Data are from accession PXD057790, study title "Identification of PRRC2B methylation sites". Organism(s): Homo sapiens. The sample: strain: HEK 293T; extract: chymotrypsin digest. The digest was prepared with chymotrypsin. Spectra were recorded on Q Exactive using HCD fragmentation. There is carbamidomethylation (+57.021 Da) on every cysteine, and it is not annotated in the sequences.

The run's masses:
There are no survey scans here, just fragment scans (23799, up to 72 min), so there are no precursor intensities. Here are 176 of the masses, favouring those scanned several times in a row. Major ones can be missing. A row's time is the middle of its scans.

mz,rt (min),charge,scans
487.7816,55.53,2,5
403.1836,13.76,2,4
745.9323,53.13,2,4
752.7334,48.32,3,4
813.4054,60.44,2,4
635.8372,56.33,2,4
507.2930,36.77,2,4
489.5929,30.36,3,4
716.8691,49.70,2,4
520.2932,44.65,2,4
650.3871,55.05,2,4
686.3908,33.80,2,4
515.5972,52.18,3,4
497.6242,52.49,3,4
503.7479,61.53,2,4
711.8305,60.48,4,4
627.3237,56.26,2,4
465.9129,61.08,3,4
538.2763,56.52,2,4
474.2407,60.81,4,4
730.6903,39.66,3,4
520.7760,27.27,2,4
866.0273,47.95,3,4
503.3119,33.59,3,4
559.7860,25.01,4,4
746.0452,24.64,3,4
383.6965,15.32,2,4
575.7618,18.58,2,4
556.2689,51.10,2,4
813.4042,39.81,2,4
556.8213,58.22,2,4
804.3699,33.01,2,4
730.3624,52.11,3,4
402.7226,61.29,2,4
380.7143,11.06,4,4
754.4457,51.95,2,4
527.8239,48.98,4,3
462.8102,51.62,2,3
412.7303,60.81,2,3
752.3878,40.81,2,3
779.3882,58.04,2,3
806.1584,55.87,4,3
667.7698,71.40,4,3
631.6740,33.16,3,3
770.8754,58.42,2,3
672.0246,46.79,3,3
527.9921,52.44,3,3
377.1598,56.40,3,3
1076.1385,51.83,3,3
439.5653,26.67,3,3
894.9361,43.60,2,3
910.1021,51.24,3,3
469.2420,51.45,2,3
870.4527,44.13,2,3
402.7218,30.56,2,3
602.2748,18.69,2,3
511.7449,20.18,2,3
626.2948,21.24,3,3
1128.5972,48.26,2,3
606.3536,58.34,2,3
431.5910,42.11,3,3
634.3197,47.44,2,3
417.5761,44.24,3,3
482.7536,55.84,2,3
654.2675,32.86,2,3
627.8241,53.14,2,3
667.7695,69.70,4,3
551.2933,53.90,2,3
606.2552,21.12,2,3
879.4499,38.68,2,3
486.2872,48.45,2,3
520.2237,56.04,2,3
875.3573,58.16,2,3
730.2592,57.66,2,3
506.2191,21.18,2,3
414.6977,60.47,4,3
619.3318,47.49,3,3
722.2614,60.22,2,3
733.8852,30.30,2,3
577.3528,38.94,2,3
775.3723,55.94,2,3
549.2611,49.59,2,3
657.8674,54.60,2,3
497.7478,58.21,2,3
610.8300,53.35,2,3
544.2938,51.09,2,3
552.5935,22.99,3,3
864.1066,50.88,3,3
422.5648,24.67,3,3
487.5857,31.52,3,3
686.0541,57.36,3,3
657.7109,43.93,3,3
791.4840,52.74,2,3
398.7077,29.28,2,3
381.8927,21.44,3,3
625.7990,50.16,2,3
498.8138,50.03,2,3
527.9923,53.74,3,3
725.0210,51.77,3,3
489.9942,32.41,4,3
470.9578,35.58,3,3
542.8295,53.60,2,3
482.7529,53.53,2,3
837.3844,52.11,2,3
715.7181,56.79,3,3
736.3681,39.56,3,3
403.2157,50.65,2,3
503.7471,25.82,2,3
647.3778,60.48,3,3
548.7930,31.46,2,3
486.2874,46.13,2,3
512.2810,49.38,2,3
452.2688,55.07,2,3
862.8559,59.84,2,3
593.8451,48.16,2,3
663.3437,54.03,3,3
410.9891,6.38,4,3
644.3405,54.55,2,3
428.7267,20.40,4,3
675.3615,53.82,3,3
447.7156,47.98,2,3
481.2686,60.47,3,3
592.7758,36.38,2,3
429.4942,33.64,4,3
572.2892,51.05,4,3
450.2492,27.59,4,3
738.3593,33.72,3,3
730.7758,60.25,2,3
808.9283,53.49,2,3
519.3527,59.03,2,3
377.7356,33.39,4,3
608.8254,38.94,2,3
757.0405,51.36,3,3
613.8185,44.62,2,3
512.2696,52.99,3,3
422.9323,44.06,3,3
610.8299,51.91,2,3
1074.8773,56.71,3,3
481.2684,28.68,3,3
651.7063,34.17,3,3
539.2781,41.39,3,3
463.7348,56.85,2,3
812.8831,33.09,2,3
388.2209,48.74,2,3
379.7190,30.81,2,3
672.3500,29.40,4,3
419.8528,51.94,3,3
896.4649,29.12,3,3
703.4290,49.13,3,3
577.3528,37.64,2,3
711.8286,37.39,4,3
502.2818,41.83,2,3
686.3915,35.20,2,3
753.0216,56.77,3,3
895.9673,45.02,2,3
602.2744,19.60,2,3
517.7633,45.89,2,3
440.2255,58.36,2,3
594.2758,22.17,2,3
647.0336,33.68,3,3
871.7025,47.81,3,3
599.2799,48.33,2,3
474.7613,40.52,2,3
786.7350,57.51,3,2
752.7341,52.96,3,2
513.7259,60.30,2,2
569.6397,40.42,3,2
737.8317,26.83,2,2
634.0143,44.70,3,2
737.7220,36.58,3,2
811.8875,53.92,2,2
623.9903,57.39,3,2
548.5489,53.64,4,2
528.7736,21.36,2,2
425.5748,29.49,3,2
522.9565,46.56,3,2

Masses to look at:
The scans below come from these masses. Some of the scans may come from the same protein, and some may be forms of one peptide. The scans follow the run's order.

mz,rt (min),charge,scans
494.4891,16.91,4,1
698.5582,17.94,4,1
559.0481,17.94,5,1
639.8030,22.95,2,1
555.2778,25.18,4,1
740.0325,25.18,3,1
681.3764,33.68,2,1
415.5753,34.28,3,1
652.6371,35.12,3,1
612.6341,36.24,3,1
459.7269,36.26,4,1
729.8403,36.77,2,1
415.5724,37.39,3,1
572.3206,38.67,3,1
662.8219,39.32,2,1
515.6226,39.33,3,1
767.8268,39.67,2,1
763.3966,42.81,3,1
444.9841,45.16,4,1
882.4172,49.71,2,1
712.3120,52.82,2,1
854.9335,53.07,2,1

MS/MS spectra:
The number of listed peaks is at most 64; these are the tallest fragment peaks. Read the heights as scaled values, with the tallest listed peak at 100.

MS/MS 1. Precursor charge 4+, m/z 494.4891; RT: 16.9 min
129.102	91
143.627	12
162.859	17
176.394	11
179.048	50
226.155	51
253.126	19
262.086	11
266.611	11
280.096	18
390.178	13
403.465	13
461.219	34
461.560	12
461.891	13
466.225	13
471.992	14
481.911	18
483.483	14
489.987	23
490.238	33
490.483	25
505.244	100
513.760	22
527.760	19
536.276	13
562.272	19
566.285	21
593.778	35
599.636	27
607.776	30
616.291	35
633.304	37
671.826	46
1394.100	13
Assigned peaks: y1 179.048; internal PK 226.155; y4²⁺ 253.126; y2-H2O 262.086; y2 280.096; y3-H2O 390.178; y8²⁺ 461.219; p-H2O⁴⁺ 489.987; p-NH3⁴⁺ 490.238; y4 505.244; b9²⁺ 527.760; b16³⁺ 599.636; b10²⁺ 607.776; y16³⁺ 616.291; y6 633.304; b11²⁺ 671.826
Best candidate: QQGRRNENACKGAPKTC [highly likely, 90%]

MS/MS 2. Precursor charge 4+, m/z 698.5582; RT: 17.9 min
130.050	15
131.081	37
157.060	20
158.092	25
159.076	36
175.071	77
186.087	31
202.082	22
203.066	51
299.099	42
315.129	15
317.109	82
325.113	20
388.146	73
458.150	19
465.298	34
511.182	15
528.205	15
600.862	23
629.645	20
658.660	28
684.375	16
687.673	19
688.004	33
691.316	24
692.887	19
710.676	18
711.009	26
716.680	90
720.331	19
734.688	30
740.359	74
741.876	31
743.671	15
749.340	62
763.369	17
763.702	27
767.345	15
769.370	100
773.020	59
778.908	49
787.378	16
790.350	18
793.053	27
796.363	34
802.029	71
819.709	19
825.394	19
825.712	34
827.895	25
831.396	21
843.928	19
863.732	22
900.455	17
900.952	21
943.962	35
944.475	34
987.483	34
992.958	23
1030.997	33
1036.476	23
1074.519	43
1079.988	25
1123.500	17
Assigned peaks: internal AS-CO 131.081; internal NA-CO 158.092; internal AS 159.076; a2 175.071; internal NA 186.087; internal SN 202.082; b2 203.066; b3-H2O 299.099; b3 317.109; b4 388.146; b5-NH3 458.150; y7²⁺ 465.298; b6-H2O 528.205; y9²⁺ 600.862; y17³⁺ 691.316; y11-H3PO4²⁺ 692.887; y18³⁺ 720.331; y11²⁺ 741.876; y19³⁺ 749.340; y20³⁺ 773.020; y13-H3PO4²⁺ 778.908; y21³⁺ 802.029; y22³⁺ 825.712; y13²⁺ 827.895; y23³⁺ 863.732; y15-H3PO4²⁺ 900.455; y15-H3PO4²⁺ 13C 900.952; y16-H3PO4²⁺ 943.962; y17-H3PO4²⁺ 987.483; y16²⁺ 992.958; y18-H3PO4²⁺ 1030.997; y17²⁺ 1036.476; y19-H3PO4²⁺ 1074.519; y18²⁺ 1079.988; y19²⁺ 1123.500
Best candidate: DSNASASSSSNEGDS(+79.97)DRDEKKRKQL [highly likely, 95%]

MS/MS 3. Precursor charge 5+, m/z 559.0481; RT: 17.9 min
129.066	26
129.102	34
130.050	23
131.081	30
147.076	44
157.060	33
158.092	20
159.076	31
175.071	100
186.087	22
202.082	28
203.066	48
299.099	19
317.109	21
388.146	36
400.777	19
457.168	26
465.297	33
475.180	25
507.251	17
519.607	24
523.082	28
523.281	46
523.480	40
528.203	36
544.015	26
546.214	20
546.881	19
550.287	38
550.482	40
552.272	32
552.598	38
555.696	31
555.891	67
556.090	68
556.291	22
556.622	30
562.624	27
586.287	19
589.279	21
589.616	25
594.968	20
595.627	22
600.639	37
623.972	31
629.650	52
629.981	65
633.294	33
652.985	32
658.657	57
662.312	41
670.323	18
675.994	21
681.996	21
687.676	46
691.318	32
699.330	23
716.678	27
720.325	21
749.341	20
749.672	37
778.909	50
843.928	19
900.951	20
The same neutral mass as scan 2, at another charge and at about the same time. Shared peaks include scan 2's b2, b3, b4, y7²⁺, y17³⁺, y18³⁺ and y19³⁺.
Assigned peaks: a2 175.071; b2 203.066; b3-H2O 299.099; b3 317.109; b4 388.146; y6²⁺ 400.777; b5-H2O 457.168; y7²⁺ 465.297; b5 475.180; b6-H2O 528.203; b6 546.214; y13³⁺ 552.272; y15³⁺ 633.294; y16³⁺ 662.312; y17³⁺ 691.318; y18³⁺ 720.325; y19³⁺ 749.341; y19³⁺ 13C 749.672; y13-H3PO4²⁺ 778.909
Best candidate: DSNASASSSSNEGDS(+79.97)DRDEKKRKQL [more likely than not, 65%]; else DSNASASSS(+79.97)SNEGDSDRDEKKRKQL [less likely, 10%]; else DSNASASSSS(+79.97)NEGDSDRDEKKRKQL [less likely, 5%]; else DSNASASS(+79.97)SSNEGDSDRDEKKRKQL [less likely, 5%]

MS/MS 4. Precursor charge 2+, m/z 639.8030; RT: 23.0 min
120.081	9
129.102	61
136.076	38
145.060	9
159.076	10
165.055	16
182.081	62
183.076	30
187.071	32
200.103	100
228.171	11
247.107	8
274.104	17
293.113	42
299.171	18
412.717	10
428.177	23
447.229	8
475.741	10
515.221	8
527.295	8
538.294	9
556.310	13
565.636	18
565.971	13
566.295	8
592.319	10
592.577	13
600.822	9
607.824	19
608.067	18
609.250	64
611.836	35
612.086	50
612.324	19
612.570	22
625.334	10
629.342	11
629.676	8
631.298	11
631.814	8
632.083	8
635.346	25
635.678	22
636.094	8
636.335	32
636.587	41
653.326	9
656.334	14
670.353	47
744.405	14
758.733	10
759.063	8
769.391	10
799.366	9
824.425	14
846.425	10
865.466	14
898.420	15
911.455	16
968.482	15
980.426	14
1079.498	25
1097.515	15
Assigned peaks: imm(Y) 136.076; internal GS 145.060; internal GE-CO 159.076; y1 182.081; b2-NH3 183.076; internal GE 187.071; b2 200.103; internal VK 228.171; internal SGE 274.104; y2-H2O 293.113; b3 299.171; b8²⁺ 412.717; internal PGSGE 428.177; b9-H2O²⁺ 447.229; b10-H2O²⁺ 475.741; b5-H2O 538.294; b5 556.310; y6 609.250; b6-NH3 653.326; b6 670.353; b8 824.425; b9 911.455; b10 968.482; y9 980.426; y10 1079.498; b11 1097.515
Best candidate: AQVKENPGSGEY [almost certain, 99%]

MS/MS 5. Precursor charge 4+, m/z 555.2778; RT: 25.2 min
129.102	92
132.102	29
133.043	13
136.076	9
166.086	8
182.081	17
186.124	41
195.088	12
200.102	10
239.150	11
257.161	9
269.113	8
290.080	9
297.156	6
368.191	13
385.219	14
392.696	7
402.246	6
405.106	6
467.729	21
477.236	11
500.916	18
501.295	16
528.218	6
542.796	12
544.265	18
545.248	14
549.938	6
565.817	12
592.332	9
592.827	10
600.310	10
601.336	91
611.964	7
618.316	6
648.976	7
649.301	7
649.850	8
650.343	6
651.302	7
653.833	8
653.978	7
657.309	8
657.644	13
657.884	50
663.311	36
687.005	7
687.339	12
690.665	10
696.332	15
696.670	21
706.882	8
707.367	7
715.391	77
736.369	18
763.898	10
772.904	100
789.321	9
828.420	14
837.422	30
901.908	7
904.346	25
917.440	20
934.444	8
Assigned peaks: y1 132.102; imm(C(cam)) 133.043; b2 186.124; internal AQ 200.102; b3-H2O 239.150; b3 257.161; internal CE 290.080; b4-NH3 368.191; b4 385.219; internal CED 405.106; y8²⁺ 501.295; b5-NH3 528.218; y5-NH3 544.265; b5 545.248; y9²⁺ 565.817; y10-H2O²⁺ 592.332; y10-NH3²⁺ 592.827; y10²⁺ 601.336; y15³⁺ 611.964; y11²⁺ 657.884; b17³⁺ 663.311; b18³⁺ 696.332; b18³⁺ 13C 696.670; y12-NH3²⁺ 706.882; y12²⁺ 715.391; y13-H2O²⁺ 763.898; y13²⁺ 772.904; b7 789.321; y14-H2O²⁺ 828.420; y14²⁺ 837.422; b8 904.346; y15²⁺ 917.440
Best candidate: GKAQCEDDLAEKRRSNEVL [almost certain, 99%]

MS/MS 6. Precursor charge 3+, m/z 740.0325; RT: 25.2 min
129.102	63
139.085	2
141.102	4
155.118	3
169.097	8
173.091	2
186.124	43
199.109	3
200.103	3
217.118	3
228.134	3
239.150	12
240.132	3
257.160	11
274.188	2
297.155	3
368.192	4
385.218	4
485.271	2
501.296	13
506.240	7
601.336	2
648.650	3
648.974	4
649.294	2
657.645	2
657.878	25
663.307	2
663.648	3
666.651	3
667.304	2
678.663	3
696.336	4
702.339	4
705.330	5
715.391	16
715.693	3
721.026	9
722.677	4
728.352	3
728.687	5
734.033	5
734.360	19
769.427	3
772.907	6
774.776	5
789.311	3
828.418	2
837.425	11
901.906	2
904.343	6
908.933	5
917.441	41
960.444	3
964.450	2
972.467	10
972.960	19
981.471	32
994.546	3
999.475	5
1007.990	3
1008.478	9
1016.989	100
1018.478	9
The same neutral mass as scan 5, in a different charge state and at about the same time. Recurring here: that scan's b8, y8²⁺, y10²⁺, y11²⁺, y12²⁺, y13²⁺, y14²⁺ and y15²⁺.
Assigned peaks: b2-NH3 169.097; b2 186.124; internal AQ 200.103; b3-H2O 239.150; b3-NH3 240.132; b3 257.160; b4-NH3 368.192; b4 385.218; y8²⁺ 501.296; y10²⁺ 601.336; y11²⁺ 657.878; y12²⁺ 715.391; y18³⁺ 721.026; p-H2O³⁺ 734.033; p-NH3³⁺ 734.360; y13²⁺ 772.907; b7 789.311; y14-H2O²⁺ 828.418; y14²⁺ 837.425; b8 904.343; y15-NH3²⁺ 908.933; y15²⁺ 917.441; y16-H2O²⁺ 972.467; y16-NH3²⁺ 972.960; y16²⁺ 981.471; y17-H2O²⁺ 1007.990; y17-NH3²⁺ 1008.478; y17²⁺ 1016.989
Best candidate: GKAQCEDDLAEKRRSNEVL [almost certain, 99%]

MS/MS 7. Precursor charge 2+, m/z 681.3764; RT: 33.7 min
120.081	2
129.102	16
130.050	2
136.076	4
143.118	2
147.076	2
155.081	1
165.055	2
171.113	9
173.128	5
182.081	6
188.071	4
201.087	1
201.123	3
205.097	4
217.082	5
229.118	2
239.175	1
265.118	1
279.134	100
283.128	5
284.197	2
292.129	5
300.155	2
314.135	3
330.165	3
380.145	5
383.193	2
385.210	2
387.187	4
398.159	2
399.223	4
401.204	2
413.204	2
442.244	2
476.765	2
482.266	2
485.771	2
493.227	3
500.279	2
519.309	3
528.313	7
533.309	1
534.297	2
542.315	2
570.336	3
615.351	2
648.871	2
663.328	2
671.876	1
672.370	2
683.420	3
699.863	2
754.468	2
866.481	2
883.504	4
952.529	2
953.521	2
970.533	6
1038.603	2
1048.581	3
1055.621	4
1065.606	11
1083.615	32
Assigned peaks: imm(Y) 136.076; internal SI-CO 173.128; y1 182.081; internal AE 201.087; internal SI 201.123; internal ES 217.082; y2 279.134; internal ESI 330.165; internal IAES 401.204; b4 442.244; b9-H2O²⁺ 476.765; b9²⁺ 485.771; b10-H2O²⁺ 533.309; b10²⁺ 542.315; b5 570.336; p-H2O²⁺ 672.370; b6 683.420; b8-NH3 866.481; b8 883.504; b9-H2O 952.529; b9 970.533; a10 1055.621; b10-H2O 1065.606; b10 1083.615
Best candidate: KAQNKIAESIPY [almost certain, 99%]

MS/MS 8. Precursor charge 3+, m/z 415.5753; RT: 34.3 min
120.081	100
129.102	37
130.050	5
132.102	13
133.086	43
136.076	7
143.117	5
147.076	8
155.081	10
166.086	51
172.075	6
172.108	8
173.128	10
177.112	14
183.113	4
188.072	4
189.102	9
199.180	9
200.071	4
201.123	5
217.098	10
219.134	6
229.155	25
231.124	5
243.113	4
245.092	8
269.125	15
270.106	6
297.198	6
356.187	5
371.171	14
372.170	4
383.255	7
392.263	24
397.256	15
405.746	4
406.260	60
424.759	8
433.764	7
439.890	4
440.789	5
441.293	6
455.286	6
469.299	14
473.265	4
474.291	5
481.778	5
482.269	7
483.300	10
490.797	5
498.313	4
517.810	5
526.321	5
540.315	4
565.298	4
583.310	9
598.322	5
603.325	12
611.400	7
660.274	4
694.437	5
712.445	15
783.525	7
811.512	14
Assigned peaks: imm(F) 120.081; y1 166.086; internal PGN 269.125; b5-H2O²⁺ 297.198; b7-H2O²⁺ 397.256; b7²⁺ 406.260; b9-H2O²⁺ 474.291; b9²⁺ 483.300; b4 498.313; b10²⁺ 540.315; b5 611.400; b6-H2O 694.437; b6 712.445; b7 811.512
Best candidate: VNRKITVPGNF [highly likely, 95%]

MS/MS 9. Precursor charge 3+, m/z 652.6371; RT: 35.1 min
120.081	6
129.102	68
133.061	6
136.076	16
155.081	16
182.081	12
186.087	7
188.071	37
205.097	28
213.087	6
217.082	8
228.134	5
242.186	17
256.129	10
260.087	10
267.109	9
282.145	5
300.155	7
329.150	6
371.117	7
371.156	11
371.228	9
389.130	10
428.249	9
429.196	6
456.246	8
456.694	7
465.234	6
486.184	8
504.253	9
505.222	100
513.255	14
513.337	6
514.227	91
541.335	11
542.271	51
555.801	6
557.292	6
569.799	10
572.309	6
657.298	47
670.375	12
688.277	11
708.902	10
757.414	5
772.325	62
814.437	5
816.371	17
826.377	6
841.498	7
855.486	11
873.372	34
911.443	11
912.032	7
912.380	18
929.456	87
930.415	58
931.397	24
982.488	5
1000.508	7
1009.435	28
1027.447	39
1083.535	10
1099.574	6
Assigned peaks: imm(F) 120.081; imm(Y) 136.076; internal PG 155.081; y1 182.081; internal DP 213.087; internal ES 217.082; b2 242.186; internal PGT 256.129; internal SGD 260.087; internal EGI-H2O 282.145; internal EGI 300.155; y2 329.150; internal DPGT 371.156; b3 371.228; internal ESGD 389.130; b4 428.249; internal EGIE 429.196; y8-H2O²⁺ 456.694; b9²⁺ 465.234; internal PGTDD 486.184; y9-H2O²⁺ 505.222; a5 513.337; y9²⁺ 514.227; b5 541.335; y4 542.271; y5 657.298; b6 670.375; b7 757.414; y6 772.325; b8 814.437; y7 873.372; b9-H2O 911.443; y8-H2O 912.380; b9 929.456; y9-H2O 1009.435; y9 1027.447; b11 1083.535
Best candidate: LKEGIESGDPGTDDGRFY [almost certain, 99%]

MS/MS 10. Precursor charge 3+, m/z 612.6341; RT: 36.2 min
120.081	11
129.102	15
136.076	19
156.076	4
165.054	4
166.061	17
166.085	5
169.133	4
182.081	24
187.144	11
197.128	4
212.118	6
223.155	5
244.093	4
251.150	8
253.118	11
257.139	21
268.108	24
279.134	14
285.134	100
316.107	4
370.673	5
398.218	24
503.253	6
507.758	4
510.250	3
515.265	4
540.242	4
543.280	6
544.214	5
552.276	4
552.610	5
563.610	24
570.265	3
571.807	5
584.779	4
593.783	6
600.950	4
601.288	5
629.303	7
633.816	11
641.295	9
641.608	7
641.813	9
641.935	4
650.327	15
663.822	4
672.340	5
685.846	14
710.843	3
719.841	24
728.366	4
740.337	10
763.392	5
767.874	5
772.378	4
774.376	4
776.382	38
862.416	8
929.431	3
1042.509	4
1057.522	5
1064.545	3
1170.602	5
Assigned peaks: imm(F) 120.081; imm(Y) 136.076; y1 182.081; internal HL-CO 223.155; internal GDA 244.093; internal HL 251.150; y2 253.118; a2 257.139; b2 285.134; b3 398.218; y4 510.250; y15³⁺ 563.610; b5 570.265; y11²⁺ 633.816; b12²⁺ 663.822; y13²⁺ 719.841; y14-NH3²⁺ 767.874; y14²⁺ 776.382; y9 1064.545
Best candidate: FHLGDAMQRVGNKEAY [almost certain, 99%]

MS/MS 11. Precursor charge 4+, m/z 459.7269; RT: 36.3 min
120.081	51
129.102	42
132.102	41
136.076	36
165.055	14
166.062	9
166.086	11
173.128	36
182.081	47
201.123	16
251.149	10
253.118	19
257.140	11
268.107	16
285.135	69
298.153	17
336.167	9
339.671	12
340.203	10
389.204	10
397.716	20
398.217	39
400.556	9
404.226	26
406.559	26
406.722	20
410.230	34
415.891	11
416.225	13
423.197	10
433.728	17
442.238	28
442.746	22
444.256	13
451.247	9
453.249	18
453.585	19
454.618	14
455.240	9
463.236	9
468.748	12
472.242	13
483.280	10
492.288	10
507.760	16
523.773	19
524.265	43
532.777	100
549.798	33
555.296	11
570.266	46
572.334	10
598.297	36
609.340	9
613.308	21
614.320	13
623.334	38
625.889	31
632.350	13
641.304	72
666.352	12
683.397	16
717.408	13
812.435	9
The same neutral mass as scan 10, at another charge and at about the same time. Shared peaks include that scan's b2, b3, b5, y1 and y2.
Assigned peaks: imm(F) 120.081; imm(Y) 136.076; y1 182.081; internal HL 251.149; y2 253.118; a2 257.140; b2 285.135; b3 398.217; internal HLGD 423.197; b4 455.240; y8²⁺ 468.748; y9-H2O²⁺ 523.773; y9-NH3²⁺ 524.265; y9²⁺ 532.777; b5 570.266; y10²⁺ 598.297; a6 613.308; b6 641.304
Best candidate: FHLGDAMQRVGNKEAY [almost certain, 99%]

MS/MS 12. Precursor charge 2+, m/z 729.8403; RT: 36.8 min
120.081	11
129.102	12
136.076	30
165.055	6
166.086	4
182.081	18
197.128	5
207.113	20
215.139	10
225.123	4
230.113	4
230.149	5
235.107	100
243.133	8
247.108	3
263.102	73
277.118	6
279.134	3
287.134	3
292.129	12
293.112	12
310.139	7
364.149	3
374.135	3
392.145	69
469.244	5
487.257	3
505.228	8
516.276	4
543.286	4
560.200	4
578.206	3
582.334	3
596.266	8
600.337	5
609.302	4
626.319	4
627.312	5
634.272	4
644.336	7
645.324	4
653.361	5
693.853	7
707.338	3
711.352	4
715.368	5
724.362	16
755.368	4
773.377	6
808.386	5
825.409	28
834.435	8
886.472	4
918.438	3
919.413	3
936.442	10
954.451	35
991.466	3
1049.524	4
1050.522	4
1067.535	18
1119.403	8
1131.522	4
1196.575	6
Assigned peaks: imm(F) 120.081; imm(Y) 136.076; y1 182.081; internal EI-CO 215.139; internal EI-H2O 225.123; internal TQ 230.113; internal TK 230.149; a2 235.107; internal EI 243.133; b2 263.102; internal FE 277.118; internal QGT 287.134; y2-H2O 292.129; y2-NH3 293.112; y2 310.139; a3 364.149; b3-H2O 374.135; b3 392.145; b4 505.228; y5 596.266; b5 634.272; y6-NH3 707.338; y6 724.362; y7-NH3 808.386; y7 825.409; y8-H2O 936.442; y8 954.451; b8 991.466; y9-H2O 1049.524; y9-H2O 13C 1050.522; y9 1067.535; b10-H2O 1131.522; y10 1196.575
Best candidate: DFEIETKQGTQY [almost certain, 99%]

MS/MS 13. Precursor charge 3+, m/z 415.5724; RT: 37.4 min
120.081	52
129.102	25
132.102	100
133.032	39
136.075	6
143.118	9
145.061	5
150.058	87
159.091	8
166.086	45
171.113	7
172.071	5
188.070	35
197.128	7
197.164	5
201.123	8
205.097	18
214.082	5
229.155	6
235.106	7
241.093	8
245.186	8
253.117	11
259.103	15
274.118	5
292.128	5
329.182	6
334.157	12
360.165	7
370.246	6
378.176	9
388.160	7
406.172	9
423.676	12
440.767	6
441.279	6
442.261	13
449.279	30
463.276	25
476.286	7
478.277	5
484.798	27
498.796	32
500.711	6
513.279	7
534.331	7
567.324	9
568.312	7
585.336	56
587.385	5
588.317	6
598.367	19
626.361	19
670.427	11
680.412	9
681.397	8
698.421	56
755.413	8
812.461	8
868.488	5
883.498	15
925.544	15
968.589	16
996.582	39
Assigned peaks: y1 150.058; b8²⁺ 463.276; b9²⁺ 498.796; b7 812.461; b8 925.544; a9 968.589; b9 996.582
Best candidate: KLIRDEGLAVM [highly likely, 90%]

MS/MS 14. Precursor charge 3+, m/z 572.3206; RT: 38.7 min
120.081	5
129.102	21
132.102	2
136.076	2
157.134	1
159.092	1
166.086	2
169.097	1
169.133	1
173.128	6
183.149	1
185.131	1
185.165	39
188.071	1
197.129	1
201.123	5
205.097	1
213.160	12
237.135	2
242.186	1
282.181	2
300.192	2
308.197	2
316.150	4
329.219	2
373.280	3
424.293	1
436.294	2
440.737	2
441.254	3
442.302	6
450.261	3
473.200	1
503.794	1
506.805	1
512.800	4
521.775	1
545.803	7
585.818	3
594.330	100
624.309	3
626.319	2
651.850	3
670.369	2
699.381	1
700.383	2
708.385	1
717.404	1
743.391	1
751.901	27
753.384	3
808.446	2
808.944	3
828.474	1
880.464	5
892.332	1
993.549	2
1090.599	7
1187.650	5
Assigned peaks: imm(Y) 136.076; internal IS-CO 173.128; a2 185.165; internal IS 201.123; b2 213.160; internal IK 242.186; b3-H2O 282.181; b3 300.192; internal PPI 308.197; internal SLD 316.150; internal PPIK 436.294; y7²⁺ 440.737; y9²⁺ 545.803; y10-NH3²⁺ 585.818; y10²⁺ 594.330; y5 624.309; y11²⁺ 651.850; y12-H2O²⁺ 699.381; y12²⁺ 708.385; y13-NH3²⁺ 743.391; y13²⁺ 751.901; y14²⁺ 808.446; y14²⁺ 13C 808.944; y7 880.464; y8 993.549; y9 1090.599; y10 1187.650
Best candidate: VISLDPPIKQGQTRY [almost certain, 99%]

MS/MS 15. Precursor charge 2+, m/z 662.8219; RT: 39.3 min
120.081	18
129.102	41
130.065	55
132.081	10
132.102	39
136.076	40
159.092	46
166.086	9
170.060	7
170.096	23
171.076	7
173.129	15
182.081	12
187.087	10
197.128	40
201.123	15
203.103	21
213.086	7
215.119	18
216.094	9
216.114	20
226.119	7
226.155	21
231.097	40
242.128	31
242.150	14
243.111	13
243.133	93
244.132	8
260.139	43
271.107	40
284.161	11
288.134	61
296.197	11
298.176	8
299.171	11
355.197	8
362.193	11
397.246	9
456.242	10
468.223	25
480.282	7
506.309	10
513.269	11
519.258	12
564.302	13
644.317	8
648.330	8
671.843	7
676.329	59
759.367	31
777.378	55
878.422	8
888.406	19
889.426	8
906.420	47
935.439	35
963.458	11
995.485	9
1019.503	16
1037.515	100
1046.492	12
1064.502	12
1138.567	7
Assigned peaks: y1 132.102; imm(Y) 136.076; imm(W) 159.092; y2-H2O 243.133; a2 260.139; b2 288.134; internal PKE 355.197; y3 362.193; internal TPKE 456.242; internal PKETG 513.269; y9²⁺ 519.258; internal PKETGY 676.329; b8 963.458; y9-H2O 1019.503; y9 1037.515; b9-H2O 1046.492; b9 1064.502; y10 1138.567
Best candidate: WTPKETGYTEL [highly likely, 85%]

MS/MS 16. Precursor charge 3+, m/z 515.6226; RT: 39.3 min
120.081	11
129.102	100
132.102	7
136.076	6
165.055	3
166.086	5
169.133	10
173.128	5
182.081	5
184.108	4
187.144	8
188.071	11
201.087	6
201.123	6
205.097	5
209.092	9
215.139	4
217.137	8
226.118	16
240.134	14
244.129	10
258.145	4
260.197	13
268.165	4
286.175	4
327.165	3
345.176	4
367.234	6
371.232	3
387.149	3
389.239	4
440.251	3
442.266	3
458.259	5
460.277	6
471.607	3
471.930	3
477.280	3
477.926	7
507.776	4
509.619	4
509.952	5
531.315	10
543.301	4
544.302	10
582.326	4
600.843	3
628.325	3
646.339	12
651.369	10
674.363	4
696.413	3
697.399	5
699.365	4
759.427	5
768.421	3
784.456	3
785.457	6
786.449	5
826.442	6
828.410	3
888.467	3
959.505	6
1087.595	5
Assigned peaks: y1 132.102; b2-H2O 226.118; b2 244.129; y2 260.197; b3-H2O 327.165; b3 345.176; y3-H2O 371.232; internal DAAE 387.149; y3 389.239; b4-H2O 440.251; y4-H2O 442.266; b4 458.259; y4 460.277; y13³⁺ 477.280; b9²⁺ 507.776; p-H2O³⁺ 509.619; p-NH3³⁺ 509.952; y5 531.315; b10²⁺ 543.301; y10²⁺ 544.302; y11²⁺ 600.843; y6-H2O 628.325; y6 646.339; y12²⁺ 651.369; y7 759.427; b7-H2O 768.421; y8 888.467; y9 959.505; y10 1087.595
Best candidate: DKTIKAELDAAEKL [almost certain, 99%]

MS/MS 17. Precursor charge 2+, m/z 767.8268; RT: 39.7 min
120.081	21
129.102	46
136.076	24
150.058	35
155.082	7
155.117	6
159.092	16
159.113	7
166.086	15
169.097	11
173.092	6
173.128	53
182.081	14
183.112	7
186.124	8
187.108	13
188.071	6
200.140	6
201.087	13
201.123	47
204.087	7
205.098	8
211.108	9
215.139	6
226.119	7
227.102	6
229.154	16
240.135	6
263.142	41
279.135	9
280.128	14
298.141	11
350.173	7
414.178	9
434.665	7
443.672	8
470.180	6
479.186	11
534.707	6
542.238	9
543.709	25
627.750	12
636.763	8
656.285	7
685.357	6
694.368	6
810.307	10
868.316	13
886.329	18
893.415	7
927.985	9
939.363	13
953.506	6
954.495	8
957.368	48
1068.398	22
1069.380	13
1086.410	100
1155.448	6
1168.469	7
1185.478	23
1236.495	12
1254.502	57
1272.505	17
Assigned peaks: imm(F) 120.081; y1 150.058; internal VS-CO 159.113; internal VS-H2O 169.097; internal AE-CO 173.092; internal SL-CO 173.128; internal SL-H2O 183.112; internal VS 187.108; internal AE 201.087; internal SL 201.123; y2 263.142; y3 350.173; b3 414.178; b7-H2O²⁺ 434.665; b7²⁺ 443.672; b8-H2O²⁺ 470.180; b8²⁺ 479.186; b9-H2O²⁺ 534.707; b4 542.238; b9²⁺ 543.709; b11-H2O²⁺ 627.750; b11²⁺ 636.763; b5 656.285; b7-H2O 868.316; b7 886.329; b8-H2O 939.363; b8 957.368; b9-H2O 1068.398; b9-NH3 1069.380; b9 1086.410; b10-NH3 1168.469; b10 1185.478; b11-H2O 1254.502; b11 1272.505
Best candidate: EFHQNDDAEVSLM [almost certain, 99%]

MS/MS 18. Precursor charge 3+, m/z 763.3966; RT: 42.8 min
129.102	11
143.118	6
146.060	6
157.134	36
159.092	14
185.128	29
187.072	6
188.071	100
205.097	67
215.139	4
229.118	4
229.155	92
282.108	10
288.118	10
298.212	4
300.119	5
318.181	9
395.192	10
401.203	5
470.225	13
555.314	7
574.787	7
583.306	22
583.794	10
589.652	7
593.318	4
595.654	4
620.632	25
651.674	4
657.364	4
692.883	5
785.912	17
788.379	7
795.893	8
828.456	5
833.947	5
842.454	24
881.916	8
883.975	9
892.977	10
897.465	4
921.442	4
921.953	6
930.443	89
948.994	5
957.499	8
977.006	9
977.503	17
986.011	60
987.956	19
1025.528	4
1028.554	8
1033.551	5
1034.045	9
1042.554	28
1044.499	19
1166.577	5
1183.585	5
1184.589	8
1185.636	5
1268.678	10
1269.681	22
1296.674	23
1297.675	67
Assigned peaks: imm(W) 159.092; y1 205.097; internal TEG 288.118; y2 318.181; internal GELT 401.203; b12²⁺ 657.364; b13²⁺ 692.883; b15²⁺ 785.912; b16-NH3²⁺ 833.947; b16²⁺ 842.454; b17-H2O²⁺ 883.975; b17²⁺ 892.977; b18-NH3²⁺ 948.994; b18²⁺ 957.499; b19-H2O²⁺ 977.006; b19-NH3²⁺ 977.503; b19²⁺ 986.011; b20-H2O²⁺ 1033.551; b20-NH3²⁺ 1034.045; b20²⁺ 1042.554
Best candidate: KNSKTGKVDNIQAGELTEGIW [highly likely, 90%]

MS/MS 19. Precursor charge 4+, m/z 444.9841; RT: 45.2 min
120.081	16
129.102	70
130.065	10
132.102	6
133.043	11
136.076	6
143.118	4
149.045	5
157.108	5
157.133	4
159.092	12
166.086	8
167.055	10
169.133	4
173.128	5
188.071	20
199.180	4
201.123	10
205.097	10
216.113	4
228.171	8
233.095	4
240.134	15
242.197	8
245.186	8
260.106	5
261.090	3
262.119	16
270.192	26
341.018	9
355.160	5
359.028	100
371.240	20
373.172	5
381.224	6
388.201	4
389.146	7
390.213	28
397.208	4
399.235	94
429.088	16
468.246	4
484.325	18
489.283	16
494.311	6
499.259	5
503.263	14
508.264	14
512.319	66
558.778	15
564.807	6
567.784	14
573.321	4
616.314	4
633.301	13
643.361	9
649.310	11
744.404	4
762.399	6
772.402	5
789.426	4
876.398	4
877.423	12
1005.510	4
Assigned peaks: imm(C(cam)) 133.043; imm(W) 159.092; y1 205.097; internal VK 228.171; internal ME-CO 233.095; a2 242.197; internal CV 260.106; internal ME 261.090; y2 262.119; b2 270.192; internal EKD-H2O 355.160; a3 371.240; internal EKD 373.172; b3-H2O 381.224; internal CVK 388.201; internal DLC 389.146; y3 390.213; b3 399.235; a4 484.325; y4 489.283; b4-H2O 494.311; b8-H2O²⁺ 499.259; y8²⁺ 503.263; b8²⁺ 508.264; b4 512.319; y9-H2O²⁺ 558.778; b9²⁺ 564.807; y9²⁺ 567.784; y10²⁺ 633.301; b5 643.361; y5 649.310; a6 744.404; y6 762.399; b6 772.402; y7 877.423; y8 1005.510
Best candidate: RLELMEKDLCVKGW [almost certain, 99%]

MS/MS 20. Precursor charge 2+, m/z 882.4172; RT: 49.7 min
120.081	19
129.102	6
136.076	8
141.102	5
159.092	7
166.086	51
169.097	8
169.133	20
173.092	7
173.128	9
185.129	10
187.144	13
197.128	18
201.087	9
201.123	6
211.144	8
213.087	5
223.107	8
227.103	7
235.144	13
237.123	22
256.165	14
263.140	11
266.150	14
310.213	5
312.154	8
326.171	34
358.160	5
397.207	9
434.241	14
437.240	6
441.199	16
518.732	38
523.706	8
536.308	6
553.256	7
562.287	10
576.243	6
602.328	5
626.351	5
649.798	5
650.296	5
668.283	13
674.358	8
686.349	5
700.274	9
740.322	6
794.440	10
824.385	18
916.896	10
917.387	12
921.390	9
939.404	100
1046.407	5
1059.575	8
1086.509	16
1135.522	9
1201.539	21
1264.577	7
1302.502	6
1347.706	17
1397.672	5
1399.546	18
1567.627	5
Assigned peaks: imm(F) 120.081; imm(Y) 136.076; y1 166.086; a2 235.144; y2 237.123; b2 263.140; internal VDP 312.154; internal PVE 326.171; internal PVEA 397.207; internal DPVE 441.199; y5 562.287; b6 686.349; b10 1086.509; b11 1201.539
Best candidate: YVPPTQEDGVDPVEAF selected as M+1 [highly likely, 90%]

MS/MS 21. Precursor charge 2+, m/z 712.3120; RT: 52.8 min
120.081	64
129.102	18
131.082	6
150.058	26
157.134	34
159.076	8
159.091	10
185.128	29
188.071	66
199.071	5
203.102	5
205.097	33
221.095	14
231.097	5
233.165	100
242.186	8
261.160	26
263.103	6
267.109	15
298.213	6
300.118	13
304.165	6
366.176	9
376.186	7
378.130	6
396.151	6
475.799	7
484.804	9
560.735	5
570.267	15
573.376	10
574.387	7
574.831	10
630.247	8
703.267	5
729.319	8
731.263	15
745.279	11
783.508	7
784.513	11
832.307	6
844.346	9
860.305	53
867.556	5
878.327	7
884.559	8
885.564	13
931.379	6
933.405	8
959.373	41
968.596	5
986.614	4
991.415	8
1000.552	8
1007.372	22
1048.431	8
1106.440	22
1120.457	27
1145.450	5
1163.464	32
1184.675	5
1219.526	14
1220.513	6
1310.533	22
Assigned peaks: imm(F) 120.081; imm(W) 159.091; y1 205.097; a2 233.165; b2 261.160; y2 304.165; internal HEV 366.176; b3 376.186; internal FDD 378.130; internal EHE 396.151; b9²⁺ 560.735; y4 570.267; y7 933.405; b8 991.415; y8 1048.431; b9 1120.457; y9-H2O 1145.450; y9 1163.464; b10 1219.526; y10 1310.533
Best candidate: IFDDSFEHEVW [almost certain, 99%]

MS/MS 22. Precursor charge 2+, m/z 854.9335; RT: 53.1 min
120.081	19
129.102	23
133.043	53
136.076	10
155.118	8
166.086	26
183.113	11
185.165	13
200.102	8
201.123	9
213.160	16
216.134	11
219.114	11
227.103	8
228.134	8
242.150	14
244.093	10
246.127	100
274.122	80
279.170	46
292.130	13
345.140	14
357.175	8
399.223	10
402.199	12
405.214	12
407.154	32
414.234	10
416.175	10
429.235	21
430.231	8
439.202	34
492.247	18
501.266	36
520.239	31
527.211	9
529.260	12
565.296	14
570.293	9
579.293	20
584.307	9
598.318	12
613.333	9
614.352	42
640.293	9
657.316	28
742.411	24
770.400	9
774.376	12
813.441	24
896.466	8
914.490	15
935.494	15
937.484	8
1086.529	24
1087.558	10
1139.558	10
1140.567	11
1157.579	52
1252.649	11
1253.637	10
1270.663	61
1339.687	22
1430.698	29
Assigned peaks: imm(F) 120.081; imm(C(cam)) 133.043; y1 166.086; internal VI-CO 185.165; internal QA 200.102; internal VI 213.160; b2 216.134; internal IQ 242.150; internal GDA 244.093; internal IC-CO 246.127; internal IC 274.122; y2 279.170; internal ATGD 345.140; internal GDAI 357.175; internal ADVI 399.223; b4 402.199; internal KADV 414.234; y3 439.202; b5 501.266; b12-H2O²⁺ 570.293; b12²⁺ 579.293; b6 614.352; b7 742.411; b8 813.441; b9 914.490; b11 1086.529; b12-H2O 1139.558; b12-NH3 1140.567; b12 1157.579; b13-H2O 1252.649; b13-NH3 1253.637; b13 1270.663; b14 1430.698
Best candidate: SKADVIQATGDAICIF [almost certain, 99%]

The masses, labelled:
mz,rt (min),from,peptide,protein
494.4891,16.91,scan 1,QQGRRNENACKGAPKTC,ASPH
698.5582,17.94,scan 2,DSNASASSSSNEGDS(+79.97)DRDEKKRKQL,SSRP1
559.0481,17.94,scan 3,DSNASASSSSNEGDS(+79.97)DRDEKKRKQL (site uncertain),SSRP1
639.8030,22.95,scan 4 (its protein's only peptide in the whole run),AQVKENPGSGEY,TIMM21 (rests on one peptide)
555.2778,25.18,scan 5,GKAQCEDDLAEKRRSNEVL,ASPH
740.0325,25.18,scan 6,GKAQCEDDLAEKRRSNEVL,ASPH
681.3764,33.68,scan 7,KAQNKIAESIPY,ASPH
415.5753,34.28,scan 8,VNRKITVPGNF,SSRP1
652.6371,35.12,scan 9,LKEGIESGDPGTDDGRFY,ASPH
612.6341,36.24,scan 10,FHLGDAMQRVGNKEAY,ASPH
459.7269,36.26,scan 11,FHLGDAMQRVGNKEAY,ASPH
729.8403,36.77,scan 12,DFEIETKQGTQY,SSRP1
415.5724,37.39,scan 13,KLIRDEGLAVM,ASPH
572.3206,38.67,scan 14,VISLDPPIKQGQTRY,SSRP1
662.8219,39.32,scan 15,WTPKETGYTEL,ASPH
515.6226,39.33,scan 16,DKTIKAELDAAEKL,ASPH
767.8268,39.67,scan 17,EFHQNDDAEVSLM,SSRP1
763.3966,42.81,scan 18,KNSKTGKVDNIQAGELTEGIW,SSRP1
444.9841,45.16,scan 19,RLELMEKDLCVKGW,SSRP1
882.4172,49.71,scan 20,YVPPTQEDGVDPVEAF selected as M+1,SSRP1
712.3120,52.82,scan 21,IFDDSFEHEVW,ASPH
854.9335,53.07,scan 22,SKADVIQATGDAICIF,SSRP1

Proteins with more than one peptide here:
- Scans 1, 5, 6, 7, 9, 10, 11, 13, 15, 16 and 21: 9 peptides of Aspartyl/asparaginyl beta-hydroxylase (ASPH, Q12797). These scans cover residues 338-351, 380-398, 499-544, 576-586, 595-605, 632-648 and 718-728 of its 758 residues.
- Scans 2, 3, 8, 12, 14, 17, 18, 19, 20 and 22: 9 peptides of FACT complex subunit SSRP1 (SSRP1, Q08945). These scans cover residues 33-53, 94-107, 149-161, 166-181, 187-202, 256-270, 322-332, 390-401 and 496-520 of its 709 residues.